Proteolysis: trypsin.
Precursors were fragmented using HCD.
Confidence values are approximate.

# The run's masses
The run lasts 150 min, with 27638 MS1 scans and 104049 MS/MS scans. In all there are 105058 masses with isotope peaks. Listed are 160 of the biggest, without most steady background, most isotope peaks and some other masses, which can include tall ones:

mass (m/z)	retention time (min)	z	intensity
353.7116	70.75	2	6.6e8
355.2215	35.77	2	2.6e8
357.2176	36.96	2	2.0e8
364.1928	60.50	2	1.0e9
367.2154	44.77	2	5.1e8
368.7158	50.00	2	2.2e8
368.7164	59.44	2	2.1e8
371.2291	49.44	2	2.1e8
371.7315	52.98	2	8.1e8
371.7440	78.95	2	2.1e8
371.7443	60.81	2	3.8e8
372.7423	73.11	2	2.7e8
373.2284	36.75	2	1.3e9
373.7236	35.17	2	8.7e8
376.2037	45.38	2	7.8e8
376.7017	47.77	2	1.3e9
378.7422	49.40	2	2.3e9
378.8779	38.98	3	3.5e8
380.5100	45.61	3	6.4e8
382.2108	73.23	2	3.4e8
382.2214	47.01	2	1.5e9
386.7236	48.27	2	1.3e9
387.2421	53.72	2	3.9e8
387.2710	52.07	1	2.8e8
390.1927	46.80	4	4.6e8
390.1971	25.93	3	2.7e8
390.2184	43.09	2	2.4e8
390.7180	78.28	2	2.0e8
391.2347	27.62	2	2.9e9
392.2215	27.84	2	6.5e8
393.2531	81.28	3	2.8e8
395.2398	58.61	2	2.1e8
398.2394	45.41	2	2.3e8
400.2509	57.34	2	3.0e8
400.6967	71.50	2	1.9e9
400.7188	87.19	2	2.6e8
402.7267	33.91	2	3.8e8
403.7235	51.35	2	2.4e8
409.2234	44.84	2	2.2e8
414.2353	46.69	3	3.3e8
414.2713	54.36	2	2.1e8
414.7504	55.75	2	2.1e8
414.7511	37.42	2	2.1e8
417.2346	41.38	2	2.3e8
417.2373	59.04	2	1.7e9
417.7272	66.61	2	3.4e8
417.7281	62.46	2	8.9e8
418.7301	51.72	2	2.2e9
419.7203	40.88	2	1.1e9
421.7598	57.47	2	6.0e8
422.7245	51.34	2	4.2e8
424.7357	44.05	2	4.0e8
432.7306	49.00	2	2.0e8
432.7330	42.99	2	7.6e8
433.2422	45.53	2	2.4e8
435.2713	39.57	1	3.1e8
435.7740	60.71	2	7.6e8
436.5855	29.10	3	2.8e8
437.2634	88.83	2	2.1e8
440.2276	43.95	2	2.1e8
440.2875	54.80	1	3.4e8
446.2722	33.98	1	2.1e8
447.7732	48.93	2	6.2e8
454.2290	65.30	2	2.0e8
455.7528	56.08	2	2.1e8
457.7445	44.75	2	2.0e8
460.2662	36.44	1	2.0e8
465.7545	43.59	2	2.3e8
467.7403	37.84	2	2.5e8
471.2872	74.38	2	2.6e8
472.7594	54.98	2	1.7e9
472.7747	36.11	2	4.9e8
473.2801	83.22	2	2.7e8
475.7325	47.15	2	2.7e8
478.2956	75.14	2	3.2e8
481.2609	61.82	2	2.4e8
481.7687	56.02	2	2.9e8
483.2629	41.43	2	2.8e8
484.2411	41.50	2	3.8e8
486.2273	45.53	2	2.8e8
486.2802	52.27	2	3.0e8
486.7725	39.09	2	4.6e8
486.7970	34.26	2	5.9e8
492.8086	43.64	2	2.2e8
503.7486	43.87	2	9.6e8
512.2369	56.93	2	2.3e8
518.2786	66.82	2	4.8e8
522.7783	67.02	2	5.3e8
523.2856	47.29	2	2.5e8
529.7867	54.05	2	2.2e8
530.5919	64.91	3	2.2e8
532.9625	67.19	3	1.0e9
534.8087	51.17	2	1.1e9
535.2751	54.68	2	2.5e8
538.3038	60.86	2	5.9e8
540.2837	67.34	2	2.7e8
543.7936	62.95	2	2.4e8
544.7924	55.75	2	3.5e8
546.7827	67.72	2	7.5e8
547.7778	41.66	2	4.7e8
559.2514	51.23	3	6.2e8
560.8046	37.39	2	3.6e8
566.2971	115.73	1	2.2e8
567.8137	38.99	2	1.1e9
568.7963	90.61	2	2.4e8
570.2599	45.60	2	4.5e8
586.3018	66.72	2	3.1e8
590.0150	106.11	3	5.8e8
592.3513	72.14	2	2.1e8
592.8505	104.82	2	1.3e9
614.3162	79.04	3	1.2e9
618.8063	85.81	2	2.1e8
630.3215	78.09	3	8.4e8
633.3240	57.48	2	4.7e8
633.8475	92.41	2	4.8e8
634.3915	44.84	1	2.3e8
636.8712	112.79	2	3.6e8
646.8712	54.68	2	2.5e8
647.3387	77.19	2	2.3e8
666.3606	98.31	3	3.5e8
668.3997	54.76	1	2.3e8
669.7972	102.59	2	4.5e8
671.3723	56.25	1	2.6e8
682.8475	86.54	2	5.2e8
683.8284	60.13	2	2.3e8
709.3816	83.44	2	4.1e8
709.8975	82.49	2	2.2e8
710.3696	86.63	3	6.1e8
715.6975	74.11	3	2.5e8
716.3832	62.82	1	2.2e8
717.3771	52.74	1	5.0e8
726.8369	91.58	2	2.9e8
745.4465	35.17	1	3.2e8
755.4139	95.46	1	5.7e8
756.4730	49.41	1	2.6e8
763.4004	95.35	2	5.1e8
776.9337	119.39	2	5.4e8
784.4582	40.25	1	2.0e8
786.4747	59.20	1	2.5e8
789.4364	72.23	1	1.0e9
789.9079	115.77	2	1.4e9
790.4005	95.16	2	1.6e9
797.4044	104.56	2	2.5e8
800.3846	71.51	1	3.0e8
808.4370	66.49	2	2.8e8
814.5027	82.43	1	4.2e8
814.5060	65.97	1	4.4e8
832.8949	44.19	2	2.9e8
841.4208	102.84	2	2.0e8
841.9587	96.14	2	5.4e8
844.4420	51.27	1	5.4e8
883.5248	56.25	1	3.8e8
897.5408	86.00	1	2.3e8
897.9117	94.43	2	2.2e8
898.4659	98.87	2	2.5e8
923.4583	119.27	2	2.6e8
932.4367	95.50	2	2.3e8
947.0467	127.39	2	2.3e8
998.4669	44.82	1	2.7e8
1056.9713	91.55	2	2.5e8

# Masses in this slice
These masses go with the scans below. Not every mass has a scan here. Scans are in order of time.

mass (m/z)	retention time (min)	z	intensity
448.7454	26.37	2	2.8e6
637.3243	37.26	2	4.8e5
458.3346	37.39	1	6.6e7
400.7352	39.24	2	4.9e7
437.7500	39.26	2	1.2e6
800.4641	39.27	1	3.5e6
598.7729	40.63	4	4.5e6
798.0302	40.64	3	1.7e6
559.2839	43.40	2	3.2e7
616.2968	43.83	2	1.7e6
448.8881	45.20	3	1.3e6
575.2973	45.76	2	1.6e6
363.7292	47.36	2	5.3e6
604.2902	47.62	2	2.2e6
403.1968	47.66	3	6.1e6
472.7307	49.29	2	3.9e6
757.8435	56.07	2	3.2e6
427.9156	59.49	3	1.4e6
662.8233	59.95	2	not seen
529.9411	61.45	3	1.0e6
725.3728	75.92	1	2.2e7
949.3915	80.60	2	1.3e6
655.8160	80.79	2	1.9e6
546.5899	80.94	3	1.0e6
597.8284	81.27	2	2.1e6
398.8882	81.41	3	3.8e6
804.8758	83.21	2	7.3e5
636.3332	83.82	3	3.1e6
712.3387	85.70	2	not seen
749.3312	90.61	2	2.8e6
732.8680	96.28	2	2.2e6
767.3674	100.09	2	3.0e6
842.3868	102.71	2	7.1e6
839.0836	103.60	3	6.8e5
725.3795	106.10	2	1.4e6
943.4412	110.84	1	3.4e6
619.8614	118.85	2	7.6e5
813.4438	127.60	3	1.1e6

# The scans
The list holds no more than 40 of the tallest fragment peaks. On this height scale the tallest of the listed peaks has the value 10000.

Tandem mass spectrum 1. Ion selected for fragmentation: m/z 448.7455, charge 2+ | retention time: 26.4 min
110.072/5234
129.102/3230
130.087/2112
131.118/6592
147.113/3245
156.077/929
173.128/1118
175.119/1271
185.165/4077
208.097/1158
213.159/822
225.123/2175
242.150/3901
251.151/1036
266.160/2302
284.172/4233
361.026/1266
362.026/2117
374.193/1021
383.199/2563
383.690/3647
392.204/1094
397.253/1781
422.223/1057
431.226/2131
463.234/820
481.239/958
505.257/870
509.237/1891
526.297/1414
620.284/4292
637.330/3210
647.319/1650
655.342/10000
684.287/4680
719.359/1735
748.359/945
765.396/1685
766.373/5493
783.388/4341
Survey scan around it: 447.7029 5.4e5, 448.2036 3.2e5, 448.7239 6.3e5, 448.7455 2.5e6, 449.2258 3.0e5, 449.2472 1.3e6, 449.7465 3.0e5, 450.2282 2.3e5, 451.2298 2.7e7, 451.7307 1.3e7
Marked peaks: y1 147.113, y2 284.172, y3 397.253, y4 526.297, y5 655.342, y6^2 392.204, b2 242.150, y1-H2O 129.102, y1-NH3 130.087, y2-H2O 266.160, y5-H2O 637.330, y6-H2O 765.396, y6-NH3 766.373, y6-H2O^2 383.199, y6-NH3^2 383.690, b2-NH3 225.123, int. LH 251.151, int. EELH 509.237, Imm-H 110.072
Peptide: LQEELHK [very high, 99%]

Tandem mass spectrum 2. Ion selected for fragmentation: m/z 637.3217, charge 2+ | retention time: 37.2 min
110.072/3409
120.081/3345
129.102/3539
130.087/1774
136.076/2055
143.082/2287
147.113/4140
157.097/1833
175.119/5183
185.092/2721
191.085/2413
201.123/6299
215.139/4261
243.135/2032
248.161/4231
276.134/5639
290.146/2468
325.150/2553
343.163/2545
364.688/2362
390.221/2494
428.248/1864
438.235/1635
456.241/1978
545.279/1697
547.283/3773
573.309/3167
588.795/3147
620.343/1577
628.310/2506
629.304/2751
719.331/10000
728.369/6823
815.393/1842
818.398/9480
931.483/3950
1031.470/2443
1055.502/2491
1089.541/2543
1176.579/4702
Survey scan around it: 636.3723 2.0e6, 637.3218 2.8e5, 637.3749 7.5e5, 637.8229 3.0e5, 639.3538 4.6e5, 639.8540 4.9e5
Marked peaks: y1 175.119, y2 290.146, y4 547.283, y6 719.331, y7 818.398, y8 931.483, y10^2 545.279, y11 1176.579, y11^2 588.795, b2 185.092, b4 343.163, b5 456.241, b4-H2O 325.150, b5-H2O 438.235, a2 157.097, a5 428.248, prec-H2O^2 628.310, int. TL 215.139
Peptide: PSGTLVGDKEDR [very high, 99%]

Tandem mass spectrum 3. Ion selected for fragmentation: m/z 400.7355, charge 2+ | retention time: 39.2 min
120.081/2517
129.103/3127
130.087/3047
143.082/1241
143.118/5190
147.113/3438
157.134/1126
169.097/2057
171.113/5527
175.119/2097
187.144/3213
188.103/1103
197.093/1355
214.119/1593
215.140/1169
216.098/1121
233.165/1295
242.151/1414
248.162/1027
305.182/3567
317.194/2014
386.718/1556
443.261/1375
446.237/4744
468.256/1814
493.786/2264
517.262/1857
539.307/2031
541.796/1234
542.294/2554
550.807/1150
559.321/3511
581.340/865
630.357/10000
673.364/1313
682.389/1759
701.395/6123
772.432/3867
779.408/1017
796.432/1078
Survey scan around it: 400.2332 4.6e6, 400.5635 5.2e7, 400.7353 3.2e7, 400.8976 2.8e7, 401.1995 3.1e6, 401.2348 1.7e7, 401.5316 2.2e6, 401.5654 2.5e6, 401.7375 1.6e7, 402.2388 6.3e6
Marked peaks: y1 175.119, y3 317.194, y4 446.237, y5 559.321, y6 630.357, y7 701.395, b2 171.113, b3 242.151, y5-NH3 542.294, a2 143.118, int. AA 143.082
Peptide: VAALEAAR [very high, 98%]

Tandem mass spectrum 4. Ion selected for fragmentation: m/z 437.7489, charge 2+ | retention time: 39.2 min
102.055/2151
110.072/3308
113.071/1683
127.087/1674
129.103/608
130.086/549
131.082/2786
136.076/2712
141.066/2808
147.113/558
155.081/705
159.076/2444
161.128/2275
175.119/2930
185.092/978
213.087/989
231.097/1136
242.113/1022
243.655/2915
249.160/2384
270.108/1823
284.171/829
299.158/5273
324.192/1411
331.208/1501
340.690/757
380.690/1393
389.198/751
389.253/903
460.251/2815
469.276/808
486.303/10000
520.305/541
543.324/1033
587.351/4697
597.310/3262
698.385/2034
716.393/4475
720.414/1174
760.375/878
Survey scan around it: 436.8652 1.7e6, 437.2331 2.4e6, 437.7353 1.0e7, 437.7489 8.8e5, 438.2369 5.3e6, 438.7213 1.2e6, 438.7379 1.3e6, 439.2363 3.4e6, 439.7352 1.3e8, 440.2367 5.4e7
Marked peaks: y1 147.113, y2 284.171, y6 720.414, b2 155.081, b3 242.113, y1-H2O 129.103, y1-NH3 130.086, a2 127.087, Imm-H 110.072
Peptide: GPSIVHHK [moderate, 75%]

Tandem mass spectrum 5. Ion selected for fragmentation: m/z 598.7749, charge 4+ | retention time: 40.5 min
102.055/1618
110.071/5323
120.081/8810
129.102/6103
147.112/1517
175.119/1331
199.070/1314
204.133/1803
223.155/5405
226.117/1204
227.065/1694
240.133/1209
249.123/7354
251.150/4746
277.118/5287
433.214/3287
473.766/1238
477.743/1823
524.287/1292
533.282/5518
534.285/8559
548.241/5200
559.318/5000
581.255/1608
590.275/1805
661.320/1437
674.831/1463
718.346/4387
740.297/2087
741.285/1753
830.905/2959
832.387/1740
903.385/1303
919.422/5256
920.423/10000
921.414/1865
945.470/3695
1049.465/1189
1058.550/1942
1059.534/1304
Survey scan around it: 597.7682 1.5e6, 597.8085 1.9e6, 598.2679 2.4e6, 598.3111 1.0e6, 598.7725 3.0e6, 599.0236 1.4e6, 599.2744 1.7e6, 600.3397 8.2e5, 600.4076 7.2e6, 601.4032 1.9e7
Marked peaks: y1 175.119, y5 559.318, y9^2 473.766, y10^2 524.287, y13^2 674.831, y14^2 718.346, y16^2 830.905, b2-H2O 227.065, a1 102.055
Peptide: EDDDEKPQSGDETSATKPLSSR [high, 90%]

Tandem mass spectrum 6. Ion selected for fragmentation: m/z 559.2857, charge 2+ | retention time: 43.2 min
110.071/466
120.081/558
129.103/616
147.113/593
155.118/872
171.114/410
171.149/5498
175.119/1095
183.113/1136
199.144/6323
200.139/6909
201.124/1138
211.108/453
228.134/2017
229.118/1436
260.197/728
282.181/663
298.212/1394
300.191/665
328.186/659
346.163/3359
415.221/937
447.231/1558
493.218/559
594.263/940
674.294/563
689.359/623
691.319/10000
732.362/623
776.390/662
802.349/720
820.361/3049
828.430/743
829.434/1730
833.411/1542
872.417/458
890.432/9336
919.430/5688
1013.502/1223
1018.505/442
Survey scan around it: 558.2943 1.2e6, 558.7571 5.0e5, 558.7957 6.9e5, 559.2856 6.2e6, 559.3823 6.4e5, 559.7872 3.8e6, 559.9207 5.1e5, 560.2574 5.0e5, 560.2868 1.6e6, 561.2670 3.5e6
Marked peaks: y1 175.119, y4 493.218, y5 594.263, y6 691.319, y6^2 346.163, y7 820.361, y8 919.430, y9 1018.505, b2 199.144, b3 298.212, y6-NH3 674.294, y7-H2O 802.349, a2 171.149, int. VE-CO 201.124, int. VE-H2O 211.108, int. VE 229.118, int. VVE 328.186
Peptide: VVVEPTGTC[Carbamidomethyl]R [very high, 99%]

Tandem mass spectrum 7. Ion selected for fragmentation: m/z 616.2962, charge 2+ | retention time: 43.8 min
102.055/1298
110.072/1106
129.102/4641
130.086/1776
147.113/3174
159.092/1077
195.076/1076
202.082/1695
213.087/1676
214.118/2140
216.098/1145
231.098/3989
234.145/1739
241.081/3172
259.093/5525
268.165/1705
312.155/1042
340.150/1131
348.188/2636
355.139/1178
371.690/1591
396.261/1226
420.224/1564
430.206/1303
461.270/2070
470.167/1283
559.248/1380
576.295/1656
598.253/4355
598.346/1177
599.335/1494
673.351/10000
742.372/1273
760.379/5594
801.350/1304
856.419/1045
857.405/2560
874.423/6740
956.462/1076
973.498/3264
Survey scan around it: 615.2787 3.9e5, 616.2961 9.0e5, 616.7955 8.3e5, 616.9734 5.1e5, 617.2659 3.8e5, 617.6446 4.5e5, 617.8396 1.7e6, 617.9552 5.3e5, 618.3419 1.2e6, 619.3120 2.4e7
Marked peaks: y1 147.113, y2 234.145, y3 348.188, y4 461.270, y5 576.295, y6 673.351, y7 760.379, y8 874.423, y9 973.498, b2 259.093, y1-H2O 129.102, y1-NH3 130.086, y7-H2O 742.372, y7-H2O^2 371.690, y8-H2O 856.419, y8-NH3 857.405, y9-NH3 956.462, b2-H2O 241.081, b3-H2O 340.150, a1 102.055, a2 231.098, int. NS 202.082, int. PD 213.087, int. VN 214.118
Peptide: EEVNSPDLNSK [very high, 99%]

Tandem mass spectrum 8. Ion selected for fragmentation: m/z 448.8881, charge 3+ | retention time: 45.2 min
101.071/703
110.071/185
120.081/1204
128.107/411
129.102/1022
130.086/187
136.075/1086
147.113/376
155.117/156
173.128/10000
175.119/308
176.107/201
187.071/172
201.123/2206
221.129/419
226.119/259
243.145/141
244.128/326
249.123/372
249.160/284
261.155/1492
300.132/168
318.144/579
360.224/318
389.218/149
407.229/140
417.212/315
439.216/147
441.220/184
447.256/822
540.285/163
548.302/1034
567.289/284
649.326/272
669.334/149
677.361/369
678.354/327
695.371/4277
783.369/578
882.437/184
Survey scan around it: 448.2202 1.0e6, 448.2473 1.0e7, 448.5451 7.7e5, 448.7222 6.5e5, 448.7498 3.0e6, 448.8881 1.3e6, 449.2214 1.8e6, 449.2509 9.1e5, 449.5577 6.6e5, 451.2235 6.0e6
Marked peaks: y1 175.119, y3 441.220, y4 540.285, y5 669.334, y6 783.369, y7 882.437, a2 249.160, Imm-H 110.071, Imm-Y 136.075
Peptide: LYGEVNEVHER [high, 90%]

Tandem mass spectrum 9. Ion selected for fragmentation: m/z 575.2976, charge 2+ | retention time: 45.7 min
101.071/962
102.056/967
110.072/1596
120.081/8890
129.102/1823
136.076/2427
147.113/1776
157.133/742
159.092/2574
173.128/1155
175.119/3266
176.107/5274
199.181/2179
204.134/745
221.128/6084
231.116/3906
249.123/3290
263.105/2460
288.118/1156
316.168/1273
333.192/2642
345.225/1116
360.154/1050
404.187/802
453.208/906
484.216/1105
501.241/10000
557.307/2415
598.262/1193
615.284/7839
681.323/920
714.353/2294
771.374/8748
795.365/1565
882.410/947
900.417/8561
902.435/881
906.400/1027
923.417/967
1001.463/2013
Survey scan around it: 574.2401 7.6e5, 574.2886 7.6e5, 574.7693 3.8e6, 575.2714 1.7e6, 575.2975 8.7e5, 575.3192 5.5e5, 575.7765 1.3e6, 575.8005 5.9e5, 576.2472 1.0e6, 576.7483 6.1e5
Marked peaks: y1 147.113, y2 204.134, y6 681.323, y7 795.365, y8 923.417, y1-H2O 129.102, y8-NH3 906.400, y8-H2O^2 453.208, a2 199.181, Imm-Q 101.071, Imm-Y 136.076
Peptide: ILQNYDQAGK [high, 90%]

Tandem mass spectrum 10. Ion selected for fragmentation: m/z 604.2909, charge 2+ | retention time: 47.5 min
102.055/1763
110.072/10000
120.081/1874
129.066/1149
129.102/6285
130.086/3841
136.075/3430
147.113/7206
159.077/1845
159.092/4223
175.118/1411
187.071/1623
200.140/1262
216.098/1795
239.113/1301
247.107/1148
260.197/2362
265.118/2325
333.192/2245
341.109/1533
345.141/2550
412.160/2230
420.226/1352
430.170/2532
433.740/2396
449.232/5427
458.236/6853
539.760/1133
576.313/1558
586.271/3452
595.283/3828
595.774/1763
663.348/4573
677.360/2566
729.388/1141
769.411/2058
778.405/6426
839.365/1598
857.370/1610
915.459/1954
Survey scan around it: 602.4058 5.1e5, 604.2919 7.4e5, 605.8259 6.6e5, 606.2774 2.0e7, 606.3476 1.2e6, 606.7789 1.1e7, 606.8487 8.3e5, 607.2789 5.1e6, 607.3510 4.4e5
Marked peaks: y1 147.113, y2 333.192, y3 420.226, y5 576.313, y6 677.360, y7 778.405, y8 915.459, y8^2 458.236, b3 430.170, y1-H2O 129.102, y1-NH3 130.086, y8-H2O^2 449.232, b3-H2O 412.160, b8-H2O 857.370, a1 102.055, a2 265.118, prec-H2O^2 595.283, prec-NH3^2 595.774, int. TG 159.077, int. HT 239.113, Imm-H 110.072, Imm-Y 136.075, Imm-W 159.092
Peptide: EYHTTGVSWK [very high, 99%]

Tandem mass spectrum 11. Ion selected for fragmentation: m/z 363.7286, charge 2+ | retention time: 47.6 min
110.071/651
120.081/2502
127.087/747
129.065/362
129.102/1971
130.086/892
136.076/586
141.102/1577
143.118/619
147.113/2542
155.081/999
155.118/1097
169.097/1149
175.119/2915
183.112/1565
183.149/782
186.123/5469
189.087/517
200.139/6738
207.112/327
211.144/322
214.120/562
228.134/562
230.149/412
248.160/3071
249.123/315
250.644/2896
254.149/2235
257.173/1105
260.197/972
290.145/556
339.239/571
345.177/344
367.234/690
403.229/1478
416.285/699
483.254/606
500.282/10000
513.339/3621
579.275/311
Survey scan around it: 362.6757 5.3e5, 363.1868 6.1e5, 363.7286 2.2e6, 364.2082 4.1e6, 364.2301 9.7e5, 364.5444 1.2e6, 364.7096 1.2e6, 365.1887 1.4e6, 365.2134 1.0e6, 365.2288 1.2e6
Marked peaks: y1 147.113, y2 260.197, y4 416.285, y5 513.339, y5^2 257.173, b2 214.120, y1-H2O 129.102, y1-NH3 130.086, a2 186.123, int. VPG 254.149, int. PGVL 367.234
Peptide: NVPGVLK [low, 60%]

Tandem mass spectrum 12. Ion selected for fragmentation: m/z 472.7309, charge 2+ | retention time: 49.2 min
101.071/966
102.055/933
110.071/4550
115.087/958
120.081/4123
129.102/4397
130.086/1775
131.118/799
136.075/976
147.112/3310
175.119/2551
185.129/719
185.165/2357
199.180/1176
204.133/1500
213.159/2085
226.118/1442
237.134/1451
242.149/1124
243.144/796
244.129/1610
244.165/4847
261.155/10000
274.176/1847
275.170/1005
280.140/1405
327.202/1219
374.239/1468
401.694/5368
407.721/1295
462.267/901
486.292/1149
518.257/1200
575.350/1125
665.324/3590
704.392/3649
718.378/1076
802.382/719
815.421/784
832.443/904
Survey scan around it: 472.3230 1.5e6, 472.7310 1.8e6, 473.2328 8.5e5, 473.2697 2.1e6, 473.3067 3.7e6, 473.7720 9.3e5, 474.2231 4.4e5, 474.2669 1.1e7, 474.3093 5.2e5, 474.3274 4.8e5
Marked peaks: y1 147.112, y2 204.133, y3 275.170, y5 518.257, y6 665.324, y7 802.382, y7^2 401.694, b2 280.140, y1-H2O 129.102, y1-NH3 130.086, a1 115.087, Imm-Q 101.071, Imm-H 110.071, Imm-F 120.081
Peptide: [Carbamyl]-VHFDQAGK [high, 85%]

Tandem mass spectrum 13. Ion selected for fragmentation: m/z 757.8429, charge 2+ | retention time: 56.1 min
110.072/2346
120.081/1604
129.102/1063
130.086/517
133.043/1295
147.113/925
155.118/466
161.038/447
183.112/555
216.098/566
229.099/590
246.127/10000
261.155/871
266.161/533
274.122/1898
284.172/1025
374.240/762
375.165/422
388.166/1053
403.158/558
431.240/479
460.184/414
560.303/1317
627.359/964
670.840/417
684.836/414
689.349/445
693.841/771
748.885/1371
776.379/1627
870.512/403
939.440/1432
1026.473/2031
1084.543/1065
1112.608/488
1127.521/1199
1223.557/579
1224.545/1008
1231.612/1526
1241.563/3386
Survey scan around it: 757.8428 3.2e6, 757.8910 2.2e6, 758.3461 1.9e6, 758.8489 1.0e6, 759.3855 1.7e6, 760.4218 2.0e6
Marked peaks: y1 147.113, y2 261.155, y3 374.240, y5 560.303, y6 689.349, y7 776.379, y8 939.440, y9 1026.473, y10 1127.521, y11 1241.563, b2 274.122, b3 388.166, y1-H2O 129.102, y1-NH3 130.086, y11-H2O 1223.557, y11-NH3 1224.545, a1 133.043, a2 246.127, int. NT 216.098
Peptide: C[Carbamidomethyl]INTSYSEGELNK [very high, 99%]

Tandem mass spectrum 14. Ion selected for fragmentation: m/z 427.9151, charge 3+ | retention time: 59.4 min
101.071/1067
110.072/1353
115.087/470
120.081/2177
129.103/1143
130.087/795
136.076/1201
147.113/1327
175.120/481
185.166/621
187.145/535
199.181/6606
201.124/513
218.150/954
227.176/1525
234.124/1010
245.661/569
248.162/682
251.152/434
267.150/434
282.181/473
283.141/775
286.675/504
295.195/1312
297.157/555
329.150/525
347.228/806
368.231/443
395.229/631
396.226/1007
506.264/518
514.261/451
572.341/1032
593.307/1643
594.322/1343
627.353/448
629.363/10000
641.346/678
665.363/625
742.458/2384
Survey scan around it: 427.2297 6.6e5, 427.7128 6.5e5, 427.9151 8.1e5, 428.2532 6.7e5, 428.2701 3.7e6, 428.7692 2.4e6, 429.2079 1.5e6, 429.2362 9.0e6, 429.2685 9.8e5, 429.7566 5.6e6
Marked peaks: y1 147.113, y2 248.162, y3 395.229, y5 594.322, y6 665.363, b2 227.176, y1-H2O 129.103, y1-NH3 130.087, y4-NH3 506.264, a2 199.181, Imm-Q 101.071, Imm-H 110.072, Imm-F 120.081
Peptide: ILHGPVAAQFTK [very high, 99%]

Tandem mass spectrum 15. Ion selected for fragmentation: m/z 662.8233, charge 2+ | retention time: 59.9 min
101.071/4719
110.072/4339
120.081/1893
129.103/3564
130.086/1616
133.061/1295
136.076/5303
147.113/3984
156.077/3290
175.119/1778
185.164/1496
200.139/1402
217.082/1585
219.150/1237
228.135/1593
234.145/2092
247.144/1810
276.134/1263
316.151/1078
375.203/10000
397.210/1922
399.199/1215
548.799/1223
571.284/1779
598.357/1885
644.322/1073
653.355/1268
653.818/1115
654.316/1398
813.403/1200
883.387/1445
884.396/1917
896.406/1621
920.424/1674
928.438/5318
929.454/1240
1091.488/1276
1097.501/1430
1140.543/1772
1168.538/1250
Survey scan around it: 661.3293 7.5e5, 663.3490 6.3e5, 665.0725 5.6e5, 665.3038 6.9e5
Marked peaks: y1 147.113, y2 234.145, y3 397.210, y10 1168.538, b5 571.284, b7 813.403, b8 928.438, y1-H2O 129.103, y1-NH3 130.086, prec-H2O^2 653.818, prec-NH3^2 654.316, Imm-Y 136.076
Peptide: REGLDIEDYSK [very high, 99%]

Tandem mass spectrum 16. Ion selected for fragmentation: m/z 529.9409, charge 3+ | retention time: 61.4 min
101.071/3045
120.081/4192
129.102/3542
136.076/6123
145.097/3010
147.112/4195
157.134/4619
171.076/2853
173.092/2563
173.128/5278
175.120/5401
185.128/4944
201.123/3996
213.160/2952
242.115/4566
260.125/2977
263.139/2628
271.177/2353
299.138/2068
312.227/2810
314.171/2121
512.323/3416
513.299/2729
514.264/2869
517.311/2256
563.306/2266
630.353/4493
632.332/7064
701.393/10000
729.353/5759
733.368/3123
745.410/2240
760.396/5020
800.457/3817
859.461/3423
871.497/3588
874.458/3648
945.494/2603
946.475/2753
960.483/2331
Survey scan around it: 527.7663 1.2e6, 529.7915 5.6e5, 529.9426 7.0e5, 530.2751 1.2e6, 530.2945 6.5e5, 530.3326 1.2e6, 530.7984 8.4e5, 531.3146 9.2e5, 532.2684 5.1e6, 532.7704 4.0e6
Marked peaks: y1 175.120, y4 517.311, y5 632.332, y6 760.396, y7 859.461, b4 514.264, b6 729.353, Imm-Q 101.071
Peptide: RDLESQVQDLQTR [very high, 99%]
Probably mixed in: LAELIEQDK (2+), giving y1 147.112, b2 185.128, b3 314.171, y6 745.410, y7 874.458, y8 945.494

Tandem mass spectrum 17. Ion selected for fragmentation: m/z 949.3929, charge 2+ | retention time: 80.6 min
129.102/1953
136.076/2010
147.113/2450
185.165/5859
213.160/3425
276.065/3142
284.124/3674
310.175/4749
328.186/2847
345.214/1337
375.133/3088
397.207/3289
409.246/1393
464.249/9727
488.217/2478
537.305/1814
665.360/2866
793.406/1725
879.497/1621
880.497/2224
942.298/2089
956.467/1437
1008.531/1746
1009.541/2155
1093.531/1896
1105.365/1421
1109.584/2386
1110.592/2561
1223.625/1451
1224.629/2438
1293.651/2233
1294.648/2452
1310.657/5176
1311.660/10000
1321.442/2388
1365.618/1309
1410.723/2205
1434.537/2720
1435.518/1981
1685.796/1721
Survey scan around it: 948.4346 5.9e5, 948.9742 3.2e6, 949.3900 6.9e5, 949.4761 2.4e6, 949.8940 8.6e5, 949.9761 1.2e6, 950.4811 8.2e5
Marked peaks: y1 147.113, y2 310.175, y4 464.249, y7 793.406, y8 956.467, y9 1093.531, b8 942.298, b9 1105.365, b11 1321.442, b12 1434.537, y1-H2O 129.102, int. EIPG 397.207, Imm-Y 136.076
Peptide: C[Pyro-carbamidomethyl]ESGEC[Carbamidomethyl]VHYSEIPGYK [very low, 35%]

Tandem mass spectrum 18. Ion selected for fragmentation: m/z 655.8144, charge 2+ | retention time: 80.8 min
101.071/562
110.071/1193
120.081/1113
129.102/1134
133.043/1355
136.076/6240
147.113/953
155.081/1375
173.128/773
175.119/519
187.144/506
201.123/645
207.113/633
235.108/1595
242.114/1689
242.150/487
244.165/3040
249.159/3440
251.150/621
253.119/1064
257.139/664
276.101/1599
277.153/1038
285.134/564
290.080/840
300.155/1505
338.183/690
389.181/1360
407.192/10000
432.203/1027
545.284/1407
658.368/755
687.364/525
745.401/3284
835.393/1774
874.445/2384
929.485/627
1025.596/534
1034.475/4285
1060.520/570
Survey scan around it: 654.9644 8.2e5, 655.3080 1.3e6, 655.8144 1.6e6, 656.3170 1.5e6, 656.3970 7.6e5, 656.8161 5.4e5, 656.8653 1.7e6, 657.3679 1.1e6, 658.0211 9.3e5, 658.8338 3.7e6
Marked peaks: y2 276.101, y3 432.203, y4 545.284, y5 658.368, y6 745.401, y7 874.445, y8 1034.475, b2 277.153, a2 249.159, Imm-C(cam) 133.043, Imm-Y 136.076
Peptide: YLC[Carbamidomethyl]ESIIRPC[Carbamidomethyl] [very high, 99%]

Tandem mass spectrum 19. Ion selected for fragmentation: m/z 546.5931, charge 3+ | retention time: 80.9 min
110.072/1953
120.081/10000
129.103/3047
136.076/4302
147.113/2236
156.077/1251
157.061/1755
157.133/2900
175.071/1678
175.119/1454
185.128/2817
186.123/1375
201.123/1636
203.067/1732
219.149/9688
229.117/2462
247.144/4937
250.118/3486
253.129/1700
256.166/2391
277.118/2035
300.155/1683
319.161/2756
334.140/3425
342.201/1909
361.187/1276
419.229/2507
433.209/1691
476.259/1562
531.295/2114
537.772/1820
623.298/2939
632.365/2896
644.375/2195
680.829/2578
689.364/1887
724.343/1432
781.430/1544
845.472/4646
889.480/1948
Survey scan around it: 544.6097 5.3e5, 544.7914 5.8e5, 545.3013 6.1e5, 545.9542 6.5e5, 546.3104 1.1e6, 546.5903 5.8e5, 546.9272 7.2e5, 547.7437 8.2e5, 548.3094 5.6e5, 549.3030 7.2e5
Marked peaks: y1 175.119, y4 531.295, y5 644.375, y6 781.430, y11^2 680.829, a2 250.118, Imm-H 110.072, Imm-F 120.081, Imm-Y 136.076
Peptide: NYSSEFEHLVQER [high, 90%]

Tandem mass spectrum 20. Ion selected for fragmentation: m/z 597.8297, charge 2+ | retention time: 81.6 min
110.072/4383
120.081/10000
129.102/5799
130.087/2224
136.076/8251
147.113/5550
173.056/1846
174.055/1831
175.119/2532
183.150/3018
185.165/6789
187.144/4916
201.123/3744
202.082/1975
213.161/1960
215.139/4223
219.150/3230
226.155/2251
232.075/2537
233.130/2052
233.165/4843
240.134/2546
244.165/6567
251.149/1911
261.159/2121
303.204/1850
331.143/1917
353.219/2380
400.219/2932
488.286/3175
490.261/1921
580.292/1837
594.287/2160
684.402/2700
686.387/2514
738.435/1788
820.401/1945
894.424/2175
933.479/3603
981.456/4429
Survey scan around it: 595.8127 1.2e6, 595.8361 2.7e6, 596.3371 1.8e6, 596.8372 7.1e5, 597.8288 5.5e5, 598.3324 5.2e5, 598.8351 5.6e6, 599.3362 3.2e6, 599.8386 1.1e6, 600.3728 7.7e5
Marked peaks: y1 147.113, y2 244.165, y4 488.286, y6 738.435, b5 594.287, y1-H2O 129.102, y1-NH3 130.087, y2-H2O 226.155, b8-H2O 933.479, a2 215.139, Imm-H 110.072, Imm-F 120.081
Peptide: LEDVHLPFPK [very high, 98%]

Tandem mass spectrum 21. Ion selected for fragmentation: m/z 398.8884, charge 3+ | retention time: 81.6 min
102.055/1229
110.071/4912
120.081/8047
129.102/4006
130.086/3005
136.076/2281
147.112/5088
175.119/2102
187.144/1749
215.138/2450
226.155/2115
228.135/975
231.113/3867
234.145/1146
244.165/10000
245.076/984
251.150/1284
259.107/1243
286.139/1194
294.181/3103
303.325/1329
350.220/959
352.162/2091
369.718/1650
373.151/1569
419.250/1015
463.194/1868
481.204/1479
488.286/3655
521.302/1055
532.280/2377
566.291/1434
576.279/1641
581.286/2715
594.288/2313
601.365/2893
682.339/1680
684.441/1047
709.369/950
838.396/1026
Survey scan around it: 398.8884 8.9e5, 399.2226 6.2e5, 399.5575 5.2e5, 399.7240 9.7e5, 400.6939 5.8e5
The same neutral mass as scan 20, at another charge and at about the same time. Shared peaks include scan 20's b5, y1, y2 and y4.
Marked peaks: y1 147.112, y2 244.165, y4 488.286, y5 601.365, y6^2 369.718, y7^2 419.250, b5 594.288, y1-H2O 129.102, y1-NH3 130.086, y2-H2O 226.155, y9-H2O^2 532.280, b5-H2O 576.279, a2 215.138, a5 566.291, int. ED 245.076, int. HL 251.150, int. VHL 350.220, int. DVH 352.162, int. EDVH 481.204, Imm-E 102.055, Imm-H 110.071, Imm-F 120.081
Peptide: LEDVHLPFPK [very high, 99%]

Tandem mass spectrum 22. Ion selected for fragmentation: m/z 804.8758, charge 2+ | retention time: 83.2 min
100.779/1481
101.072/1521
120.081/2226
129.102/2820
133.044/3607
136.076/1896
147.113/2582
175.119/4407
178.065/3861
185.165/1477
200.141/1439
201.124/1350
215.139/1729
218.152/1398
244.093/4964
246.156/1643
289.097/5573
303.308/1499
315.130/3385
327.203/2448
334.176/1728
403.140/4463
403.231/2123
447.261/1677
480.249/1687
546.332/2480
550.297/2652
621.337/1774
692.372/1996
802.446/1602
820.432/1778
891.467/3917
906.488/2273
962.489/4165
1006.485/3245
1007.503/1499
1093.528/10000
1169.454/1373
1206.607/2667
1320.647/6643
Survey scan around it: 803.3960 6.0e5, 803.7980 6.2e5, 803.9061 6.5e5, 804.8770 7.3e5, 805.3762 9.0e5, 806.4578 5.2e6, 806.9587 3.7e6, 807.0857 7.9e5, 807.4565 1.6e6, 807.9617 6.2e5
Marked peaks: y1 175.119, y3 403.231, y4 550.297, y5 621.337, y6 692.372, y7 820.432, y8 891.467, y10 1093.528, y11 1206.607, y12 1320.647, b2 289.097, b3 403.140, a1 133.044, int. LS 201.124, int. DAQ 315.130, Imm-Q 101.072, Imm-F 120.081
Peptide: C[Carbamidomethyl]QNLSDAQAAFLDR [very high, 99%]

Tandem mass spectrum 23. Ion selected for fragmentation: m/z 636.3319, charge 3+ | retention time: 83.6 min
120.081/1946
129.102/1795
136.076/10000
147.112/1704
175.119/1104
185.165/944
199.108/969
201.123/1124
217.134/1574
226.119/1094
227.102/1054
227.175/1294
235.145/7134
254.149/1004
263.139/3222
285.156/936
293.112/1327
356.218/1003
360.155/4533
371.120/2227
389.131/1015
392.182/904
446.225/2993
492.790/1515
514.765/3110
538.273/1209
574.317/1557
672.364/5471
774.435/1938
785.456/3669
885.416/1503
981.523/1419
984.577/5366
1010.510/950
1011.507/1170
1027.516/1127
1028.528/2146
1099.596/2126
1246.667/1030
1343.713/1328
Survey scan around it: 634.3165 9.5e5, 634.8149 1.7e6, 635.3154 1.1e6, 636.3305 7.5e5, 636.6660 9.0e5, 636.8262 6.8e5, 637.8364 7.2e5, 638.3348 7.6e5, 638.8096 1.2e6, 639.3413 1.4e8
Marked peaks: y1 147.112, y4 446.225, y5 574.317, y7 774.435, y9 984.577, y9^2 492.790, y10 1099.596, y11 1246.667, y12 1343.713, y12^2 672.364, b2 263.139, b3 392.182, y1-H2O 129.102, a2 235.145, int. TP 199.108, int. TV 201.123, int. YE 293.112, int. PFD 360.155, Imm-F 120.081, Imm-Y 136.076
Peptide: VYEATPFDPITVKPSDK [very high, 99%]

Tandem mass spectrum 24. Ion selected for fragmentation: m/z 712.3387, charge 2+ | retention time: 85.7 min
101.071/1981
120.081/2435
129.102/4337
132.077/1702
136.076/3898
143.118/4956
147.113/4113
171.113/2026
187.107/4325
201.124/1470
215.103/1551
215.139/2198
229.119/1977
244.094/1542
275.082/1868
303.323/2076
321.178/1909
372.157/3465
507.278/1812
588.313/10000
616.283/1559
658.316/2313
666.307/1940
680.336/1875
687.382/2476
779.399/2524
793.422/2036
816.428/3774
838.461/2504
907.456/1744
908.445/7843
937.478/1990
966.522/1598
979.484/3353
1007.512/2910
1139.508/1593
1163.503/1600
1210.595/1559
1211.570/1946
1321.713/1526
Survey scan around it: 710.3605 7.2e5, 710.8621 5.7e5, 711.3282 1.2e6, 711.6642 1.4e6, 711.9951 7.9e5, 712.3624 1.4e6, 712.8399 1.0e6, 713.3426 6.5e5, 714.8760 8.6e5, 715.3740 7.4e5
Marked peaks: y1 147.113, y5 588.313, y6 687.382, y7 816.428, y8 979.484, y9 1139.508, b2 171.113, y1-H2O 129.102, a2 143.118, Imm-Y 136.076
Peptide: GLNC[Carbamidomethyl]YEVPTGWK [very high, 99%]

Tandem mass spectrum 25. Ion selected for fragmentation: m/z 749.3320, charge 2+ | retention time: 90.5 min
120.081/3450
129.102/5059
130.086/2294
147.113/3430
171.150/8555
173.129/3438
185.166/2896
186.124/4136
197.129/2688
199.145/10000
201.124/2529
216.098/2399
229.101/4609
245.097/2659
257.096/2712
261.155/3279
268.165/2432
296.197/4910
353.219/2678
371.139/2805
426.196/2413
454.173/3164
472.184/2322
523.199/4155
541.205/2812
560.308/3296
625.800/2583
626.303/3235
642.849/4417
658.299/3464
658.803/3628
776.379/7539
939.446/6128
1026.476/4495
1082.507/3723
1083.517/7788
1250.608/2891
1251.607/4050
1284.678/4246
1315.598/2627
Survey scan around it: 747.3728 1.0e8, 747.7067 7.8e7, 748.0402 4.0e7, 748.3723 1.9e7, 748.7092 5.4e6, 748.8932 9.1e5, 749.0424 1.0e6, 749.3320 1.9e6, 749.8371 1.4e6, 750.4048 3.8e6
Relative to scan 13, this peptide measures about 17.02 Da lighter. The peaks in common include that scan's y1, y2, y5, y7, y8 and y9. Moved by the same mass: scan 13's b2 to 257.096, b3 to 371.139.
Marked peaks: y1 147.113, y2 261.155, y5 560.308, y7 776.379, y8 939.446, y9 1026.476, b2 257.096, b3 371.139, b4 472.184, y1-H2O 129.102, y1-NH3 130.086, b4-H2O 454.173, b5-H2O 541.205, a2 229.101
Peptide: C[Pyro-carbamidomethyl]INTSYSEGELNK [moderate, 75%]

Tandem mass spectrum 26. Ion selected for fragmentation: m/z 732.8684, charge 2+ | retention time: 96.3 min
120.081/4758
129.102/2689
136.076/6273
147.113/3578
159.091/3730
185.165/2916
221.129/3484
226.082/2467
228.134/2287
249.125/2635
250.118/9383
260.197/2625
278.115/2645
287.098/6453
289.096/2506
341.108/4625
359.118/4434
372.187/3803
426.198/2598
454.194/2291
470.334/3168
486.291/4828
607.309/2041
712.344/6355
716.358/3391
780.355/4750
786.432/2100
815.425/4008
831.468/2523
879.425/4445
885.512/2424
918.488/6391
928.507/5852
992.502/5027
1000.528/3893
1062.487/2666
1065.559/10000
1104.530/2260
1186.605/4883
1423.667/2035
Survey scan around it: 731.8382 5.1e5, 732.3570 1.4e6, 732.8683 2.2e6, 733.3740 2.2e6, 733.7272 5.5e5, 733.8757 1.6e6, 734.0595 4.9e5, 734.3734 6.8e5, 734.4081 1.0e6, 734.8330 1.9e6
Marked peaks: y1 147.113, y2 260.197, y9 918.488, y10 1065.559, b3 287.098, y1-H2O 129.102, Imm-F 120.081
Peptide: GDNIFSVGSDNVLK [high, 90%]
Probably mixed in: NYWDVNDSPIIK (2+), giving b2 278.115, y4 470.334, y7 786.432, y9 1000.528, y10 1186.605

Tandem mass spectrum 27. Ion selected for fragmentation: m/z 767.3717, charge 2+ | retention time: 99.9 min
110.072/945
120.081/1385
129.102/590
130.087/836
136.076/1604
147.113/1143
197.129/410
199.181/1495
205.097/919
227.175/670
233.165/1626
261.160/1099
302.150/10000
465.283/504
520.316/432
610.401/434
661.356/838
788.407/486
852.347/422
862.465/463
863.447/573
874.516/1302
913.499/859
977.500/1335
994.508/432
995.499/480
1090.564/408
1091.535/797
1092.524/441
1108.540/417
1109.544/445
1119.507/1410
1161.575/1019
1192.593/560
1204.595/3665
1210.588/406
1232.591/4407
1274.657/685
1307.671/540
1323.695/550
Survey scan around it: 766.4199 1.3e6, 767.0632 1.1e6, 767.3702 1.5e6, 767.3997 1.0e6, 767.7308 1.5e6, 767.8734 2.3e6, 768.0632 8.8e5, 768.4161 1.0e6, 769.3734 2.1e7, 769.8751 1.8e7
Marked peaks: y1 205.097, y2 302.150, b7 852.347, b10 1119.507, b11 1232.591, a11 1204.595, Imm-Y 136.076
Peptide: YSNDDTRPVALPW [moderate, 70%]

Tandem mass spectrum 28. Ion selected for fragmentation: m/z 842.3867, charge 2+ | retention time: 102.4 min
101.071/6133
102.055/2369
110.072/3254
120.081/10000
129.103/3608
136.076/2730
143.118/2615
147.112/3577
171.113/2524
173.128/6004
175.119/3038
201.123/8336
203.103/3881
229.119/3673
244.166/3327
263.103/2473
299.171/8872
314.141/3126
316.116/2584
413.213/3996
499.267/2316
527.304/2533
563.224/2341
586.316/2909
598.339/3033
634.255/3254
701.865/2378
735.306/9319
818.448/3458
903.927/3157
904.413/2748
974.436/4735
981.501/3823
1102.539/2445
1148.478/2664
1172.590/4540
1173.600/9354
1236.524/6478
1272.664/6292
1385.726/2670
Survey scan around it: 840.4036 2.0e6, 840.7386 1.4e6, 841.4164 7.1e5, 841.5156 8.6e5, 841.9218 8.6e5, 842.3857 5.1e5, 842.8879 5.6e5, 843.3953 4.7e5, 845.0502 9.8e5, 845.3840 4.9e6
Marked peaks: b2 263.103, b4 563.224, b5 634.255, b6 735.306, b9 974.436, b11 1236.524, y1-H2O 102.055, y2-H2O 203.103, Imm-Q 101.071, Imm-H 110.072, Imm-F 120.081, Imm-Y 136.076
Peptide: DFYHATPAAFDVQTT [high, 90%]

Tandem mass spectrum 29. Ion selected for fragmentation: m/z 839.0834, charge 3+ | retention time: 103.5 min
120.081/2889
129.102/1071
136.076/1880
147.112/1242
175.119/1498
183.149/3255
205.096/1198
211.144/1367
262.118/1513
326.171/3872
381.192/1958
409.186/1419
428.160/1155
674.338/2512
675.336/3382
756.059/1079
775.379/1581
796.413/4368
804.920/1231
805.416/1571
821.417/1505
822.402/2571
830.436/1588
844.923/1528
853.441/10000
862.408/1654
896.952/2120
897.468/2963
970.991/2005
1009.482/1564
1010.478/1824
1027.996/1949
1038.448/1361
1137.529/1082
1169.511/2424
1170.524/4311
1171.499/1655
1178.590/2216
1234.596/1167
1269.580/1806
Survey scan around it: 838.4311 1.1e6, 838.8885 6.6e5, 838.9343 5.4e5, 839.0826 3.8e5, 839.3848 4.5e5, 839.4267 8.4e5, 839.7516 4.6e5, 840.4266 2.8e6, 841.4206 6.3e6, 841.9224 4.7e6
Marked peaks: y1 175.119, y7 830.436, y10 1178.590, y14^2 804.920, y15^2 853.441, y16^2 896.952, y18^2 1027.996, y14-NH3^2 796.413, y15-NH3^2 844.923, int. PLD 326.171, Imm-F 120.081, Imm-Y 136.076, y14^2+i 805.416
Peptide: YSPLDFSPPVFSPNHSQLQQAR [high, 90%]

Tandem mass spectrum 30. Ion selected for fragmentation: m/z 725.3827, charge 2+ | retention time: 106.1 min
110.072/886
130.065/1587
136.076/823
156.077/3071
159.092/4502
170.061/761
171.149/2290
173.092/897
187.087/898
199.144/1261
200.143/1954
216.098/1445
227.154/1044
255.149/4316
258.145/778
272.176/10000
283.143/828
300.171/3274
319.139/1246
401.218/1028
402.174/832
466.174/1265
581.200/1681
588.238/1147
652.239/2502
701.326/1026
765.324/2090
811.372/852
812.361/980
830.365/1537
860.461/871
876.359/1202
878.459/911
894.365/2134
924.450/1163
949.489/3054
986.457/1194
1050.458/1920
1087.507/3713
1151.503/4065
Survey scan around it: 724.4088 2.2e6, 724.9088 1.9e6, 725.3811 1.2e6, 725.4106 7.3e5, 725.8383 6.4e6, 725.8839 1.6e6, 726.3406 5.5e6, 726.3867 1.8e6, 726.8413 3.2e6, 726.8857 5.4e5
Marked peaks: y6 878.459, y7 949.489, b2 173.092, Imm-W 159.092
Peptide: TATNIAEQIFWR [low, 45%]

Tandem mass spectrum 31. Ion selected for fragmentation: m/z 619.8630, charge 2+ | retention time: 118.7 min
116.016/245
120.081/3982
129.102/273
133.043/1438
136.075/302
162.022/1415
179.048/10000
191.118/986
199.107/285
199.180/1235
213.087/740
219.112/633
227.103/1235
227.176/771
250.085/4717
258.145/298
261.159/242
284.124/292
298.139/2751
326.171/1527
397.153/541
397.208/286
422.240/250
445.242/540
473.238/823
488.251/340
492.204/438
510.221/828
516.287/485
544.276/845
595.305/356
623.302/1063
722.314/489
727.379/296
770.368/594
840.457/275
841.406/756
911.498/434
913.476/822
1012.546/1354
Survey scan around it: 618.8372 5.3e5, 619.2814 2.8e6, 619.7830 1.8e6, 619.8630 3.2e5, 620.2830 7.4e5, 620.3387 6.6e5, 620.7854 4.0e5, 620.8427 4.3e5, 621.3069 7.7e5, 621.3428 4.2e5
Marked peaks: y7 913.476, y8 1012.546, b2 227.176, a2 199.180, Imm-F 120.081, Imm-Y 136.075
Peptide: LIVSYFDIIR [low, 60%]

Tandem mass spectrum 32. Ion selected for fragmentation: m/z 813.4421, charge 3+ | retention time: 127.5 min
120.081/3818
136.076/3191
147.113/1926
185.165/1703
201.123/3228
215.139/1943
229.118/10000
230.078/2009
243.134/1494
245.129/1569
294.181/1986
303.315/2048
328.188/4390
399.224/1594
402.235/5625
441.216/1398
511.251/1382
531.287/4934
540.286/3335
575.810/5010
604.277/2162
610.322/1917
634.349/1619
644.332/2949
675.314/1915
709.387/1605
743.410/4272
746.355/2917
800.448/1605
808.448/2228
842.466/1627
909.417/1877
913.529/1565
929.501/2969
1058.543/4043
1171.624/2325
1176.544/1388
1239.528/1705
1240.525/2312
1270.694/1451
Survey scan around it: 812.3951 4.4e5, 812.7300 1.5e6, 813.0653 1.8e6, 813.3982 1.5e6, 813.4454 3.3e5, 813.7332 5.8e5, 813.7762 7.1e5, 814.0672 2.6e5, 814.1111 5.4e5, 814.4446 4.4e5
Marked peaks: y1 147.113, y4 402.235, y6 644.332, y7 743.410, y8 842.466, y9 929.501, y10 1058.543, y11 1171.624, y12 1270.694, b6 610.322, b7 709.387, b8 808.448
Peptide: PLQVGDVVSTTAVIESVVNQPTGK [very high, 99%]

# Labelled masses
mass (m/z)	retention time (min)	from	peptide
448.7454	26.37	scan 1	LQEELHK
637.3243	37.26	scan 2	PSGTLVGDKEDR
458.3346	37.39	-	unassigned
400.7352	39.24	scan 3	VAALEAAR
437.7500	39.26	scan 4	GPSIVHHK (uncertain)
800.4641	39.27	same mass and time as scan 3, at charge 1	VAALEAAR
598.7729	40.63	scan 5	EDDDEKPQSGDETSATKPLSSR
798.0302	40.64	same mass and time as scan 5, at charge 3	EDDDEKPQSGDETSATKPLSSR
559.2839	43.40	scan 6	VVVEPTGTC[Carbamidomethyl]R
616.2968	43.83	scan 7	EEVNSPDLNSK
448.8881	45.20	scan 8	LYGEVNEVHER
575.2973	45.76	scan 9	ILQNYDQAGK
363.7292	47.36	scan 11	NVPGVLK (uncertain)
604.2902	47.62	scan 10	EYHTTGVSWK
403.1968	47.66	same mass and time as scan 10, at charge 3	EYHTTGVSWK
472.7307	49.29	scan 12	[Carbamyl]-VHFDQAGK
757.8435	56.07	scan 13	C[Carbamidomethyl]INTSYSEGELNK
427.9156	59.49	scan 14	ILHGPVAAQFTK
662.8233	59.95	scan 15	REGLDIEDYSK
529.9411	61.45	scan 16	RDLESQVQDLQTR
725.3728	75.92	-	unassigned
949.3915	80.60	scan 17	C[Pyro-carbamidomethyl]ESGEC[Carbamidomethyl]VHYSEIPGYK (only a guess)
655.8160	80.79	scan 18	YLC[Carbamidomethyl]ESIIRPC[Carbamidomethyl]
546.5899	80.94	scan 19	NYSSEFEHLVQER
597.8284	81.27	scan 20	LEDVHLPFPK
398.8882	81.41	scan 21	LEDVHLPFPK
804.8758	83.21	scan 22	C[Carbamidomethyl]QNLSDAQAAFLDR
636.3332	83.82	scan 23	VYEATPFDPITVKPSDK
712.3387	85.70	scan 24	GLNC[Carbamidomethyl]YEVPTGWK
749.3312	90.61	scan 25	C[Pyro-carbamidomethyl]INTSYSEGELNK (uncertain)
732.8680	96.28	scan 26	GDNIFSVGSDNVLK
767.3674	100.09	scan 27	YSNDDTRPVALPW (uncertain)
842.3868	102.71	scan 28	DFYHATPAAFDVQTT
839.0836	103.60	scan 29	YSPLDFSPPVFSPNHSQLQQAR
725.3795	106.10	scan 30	TATNIAEQIFWR (only a guess)
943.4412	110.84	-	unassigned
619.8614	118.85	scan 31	LIVSYFDIIR (uncertain)
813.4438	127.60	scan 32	PLQVGDVVSTTAVIESVVNQPTGK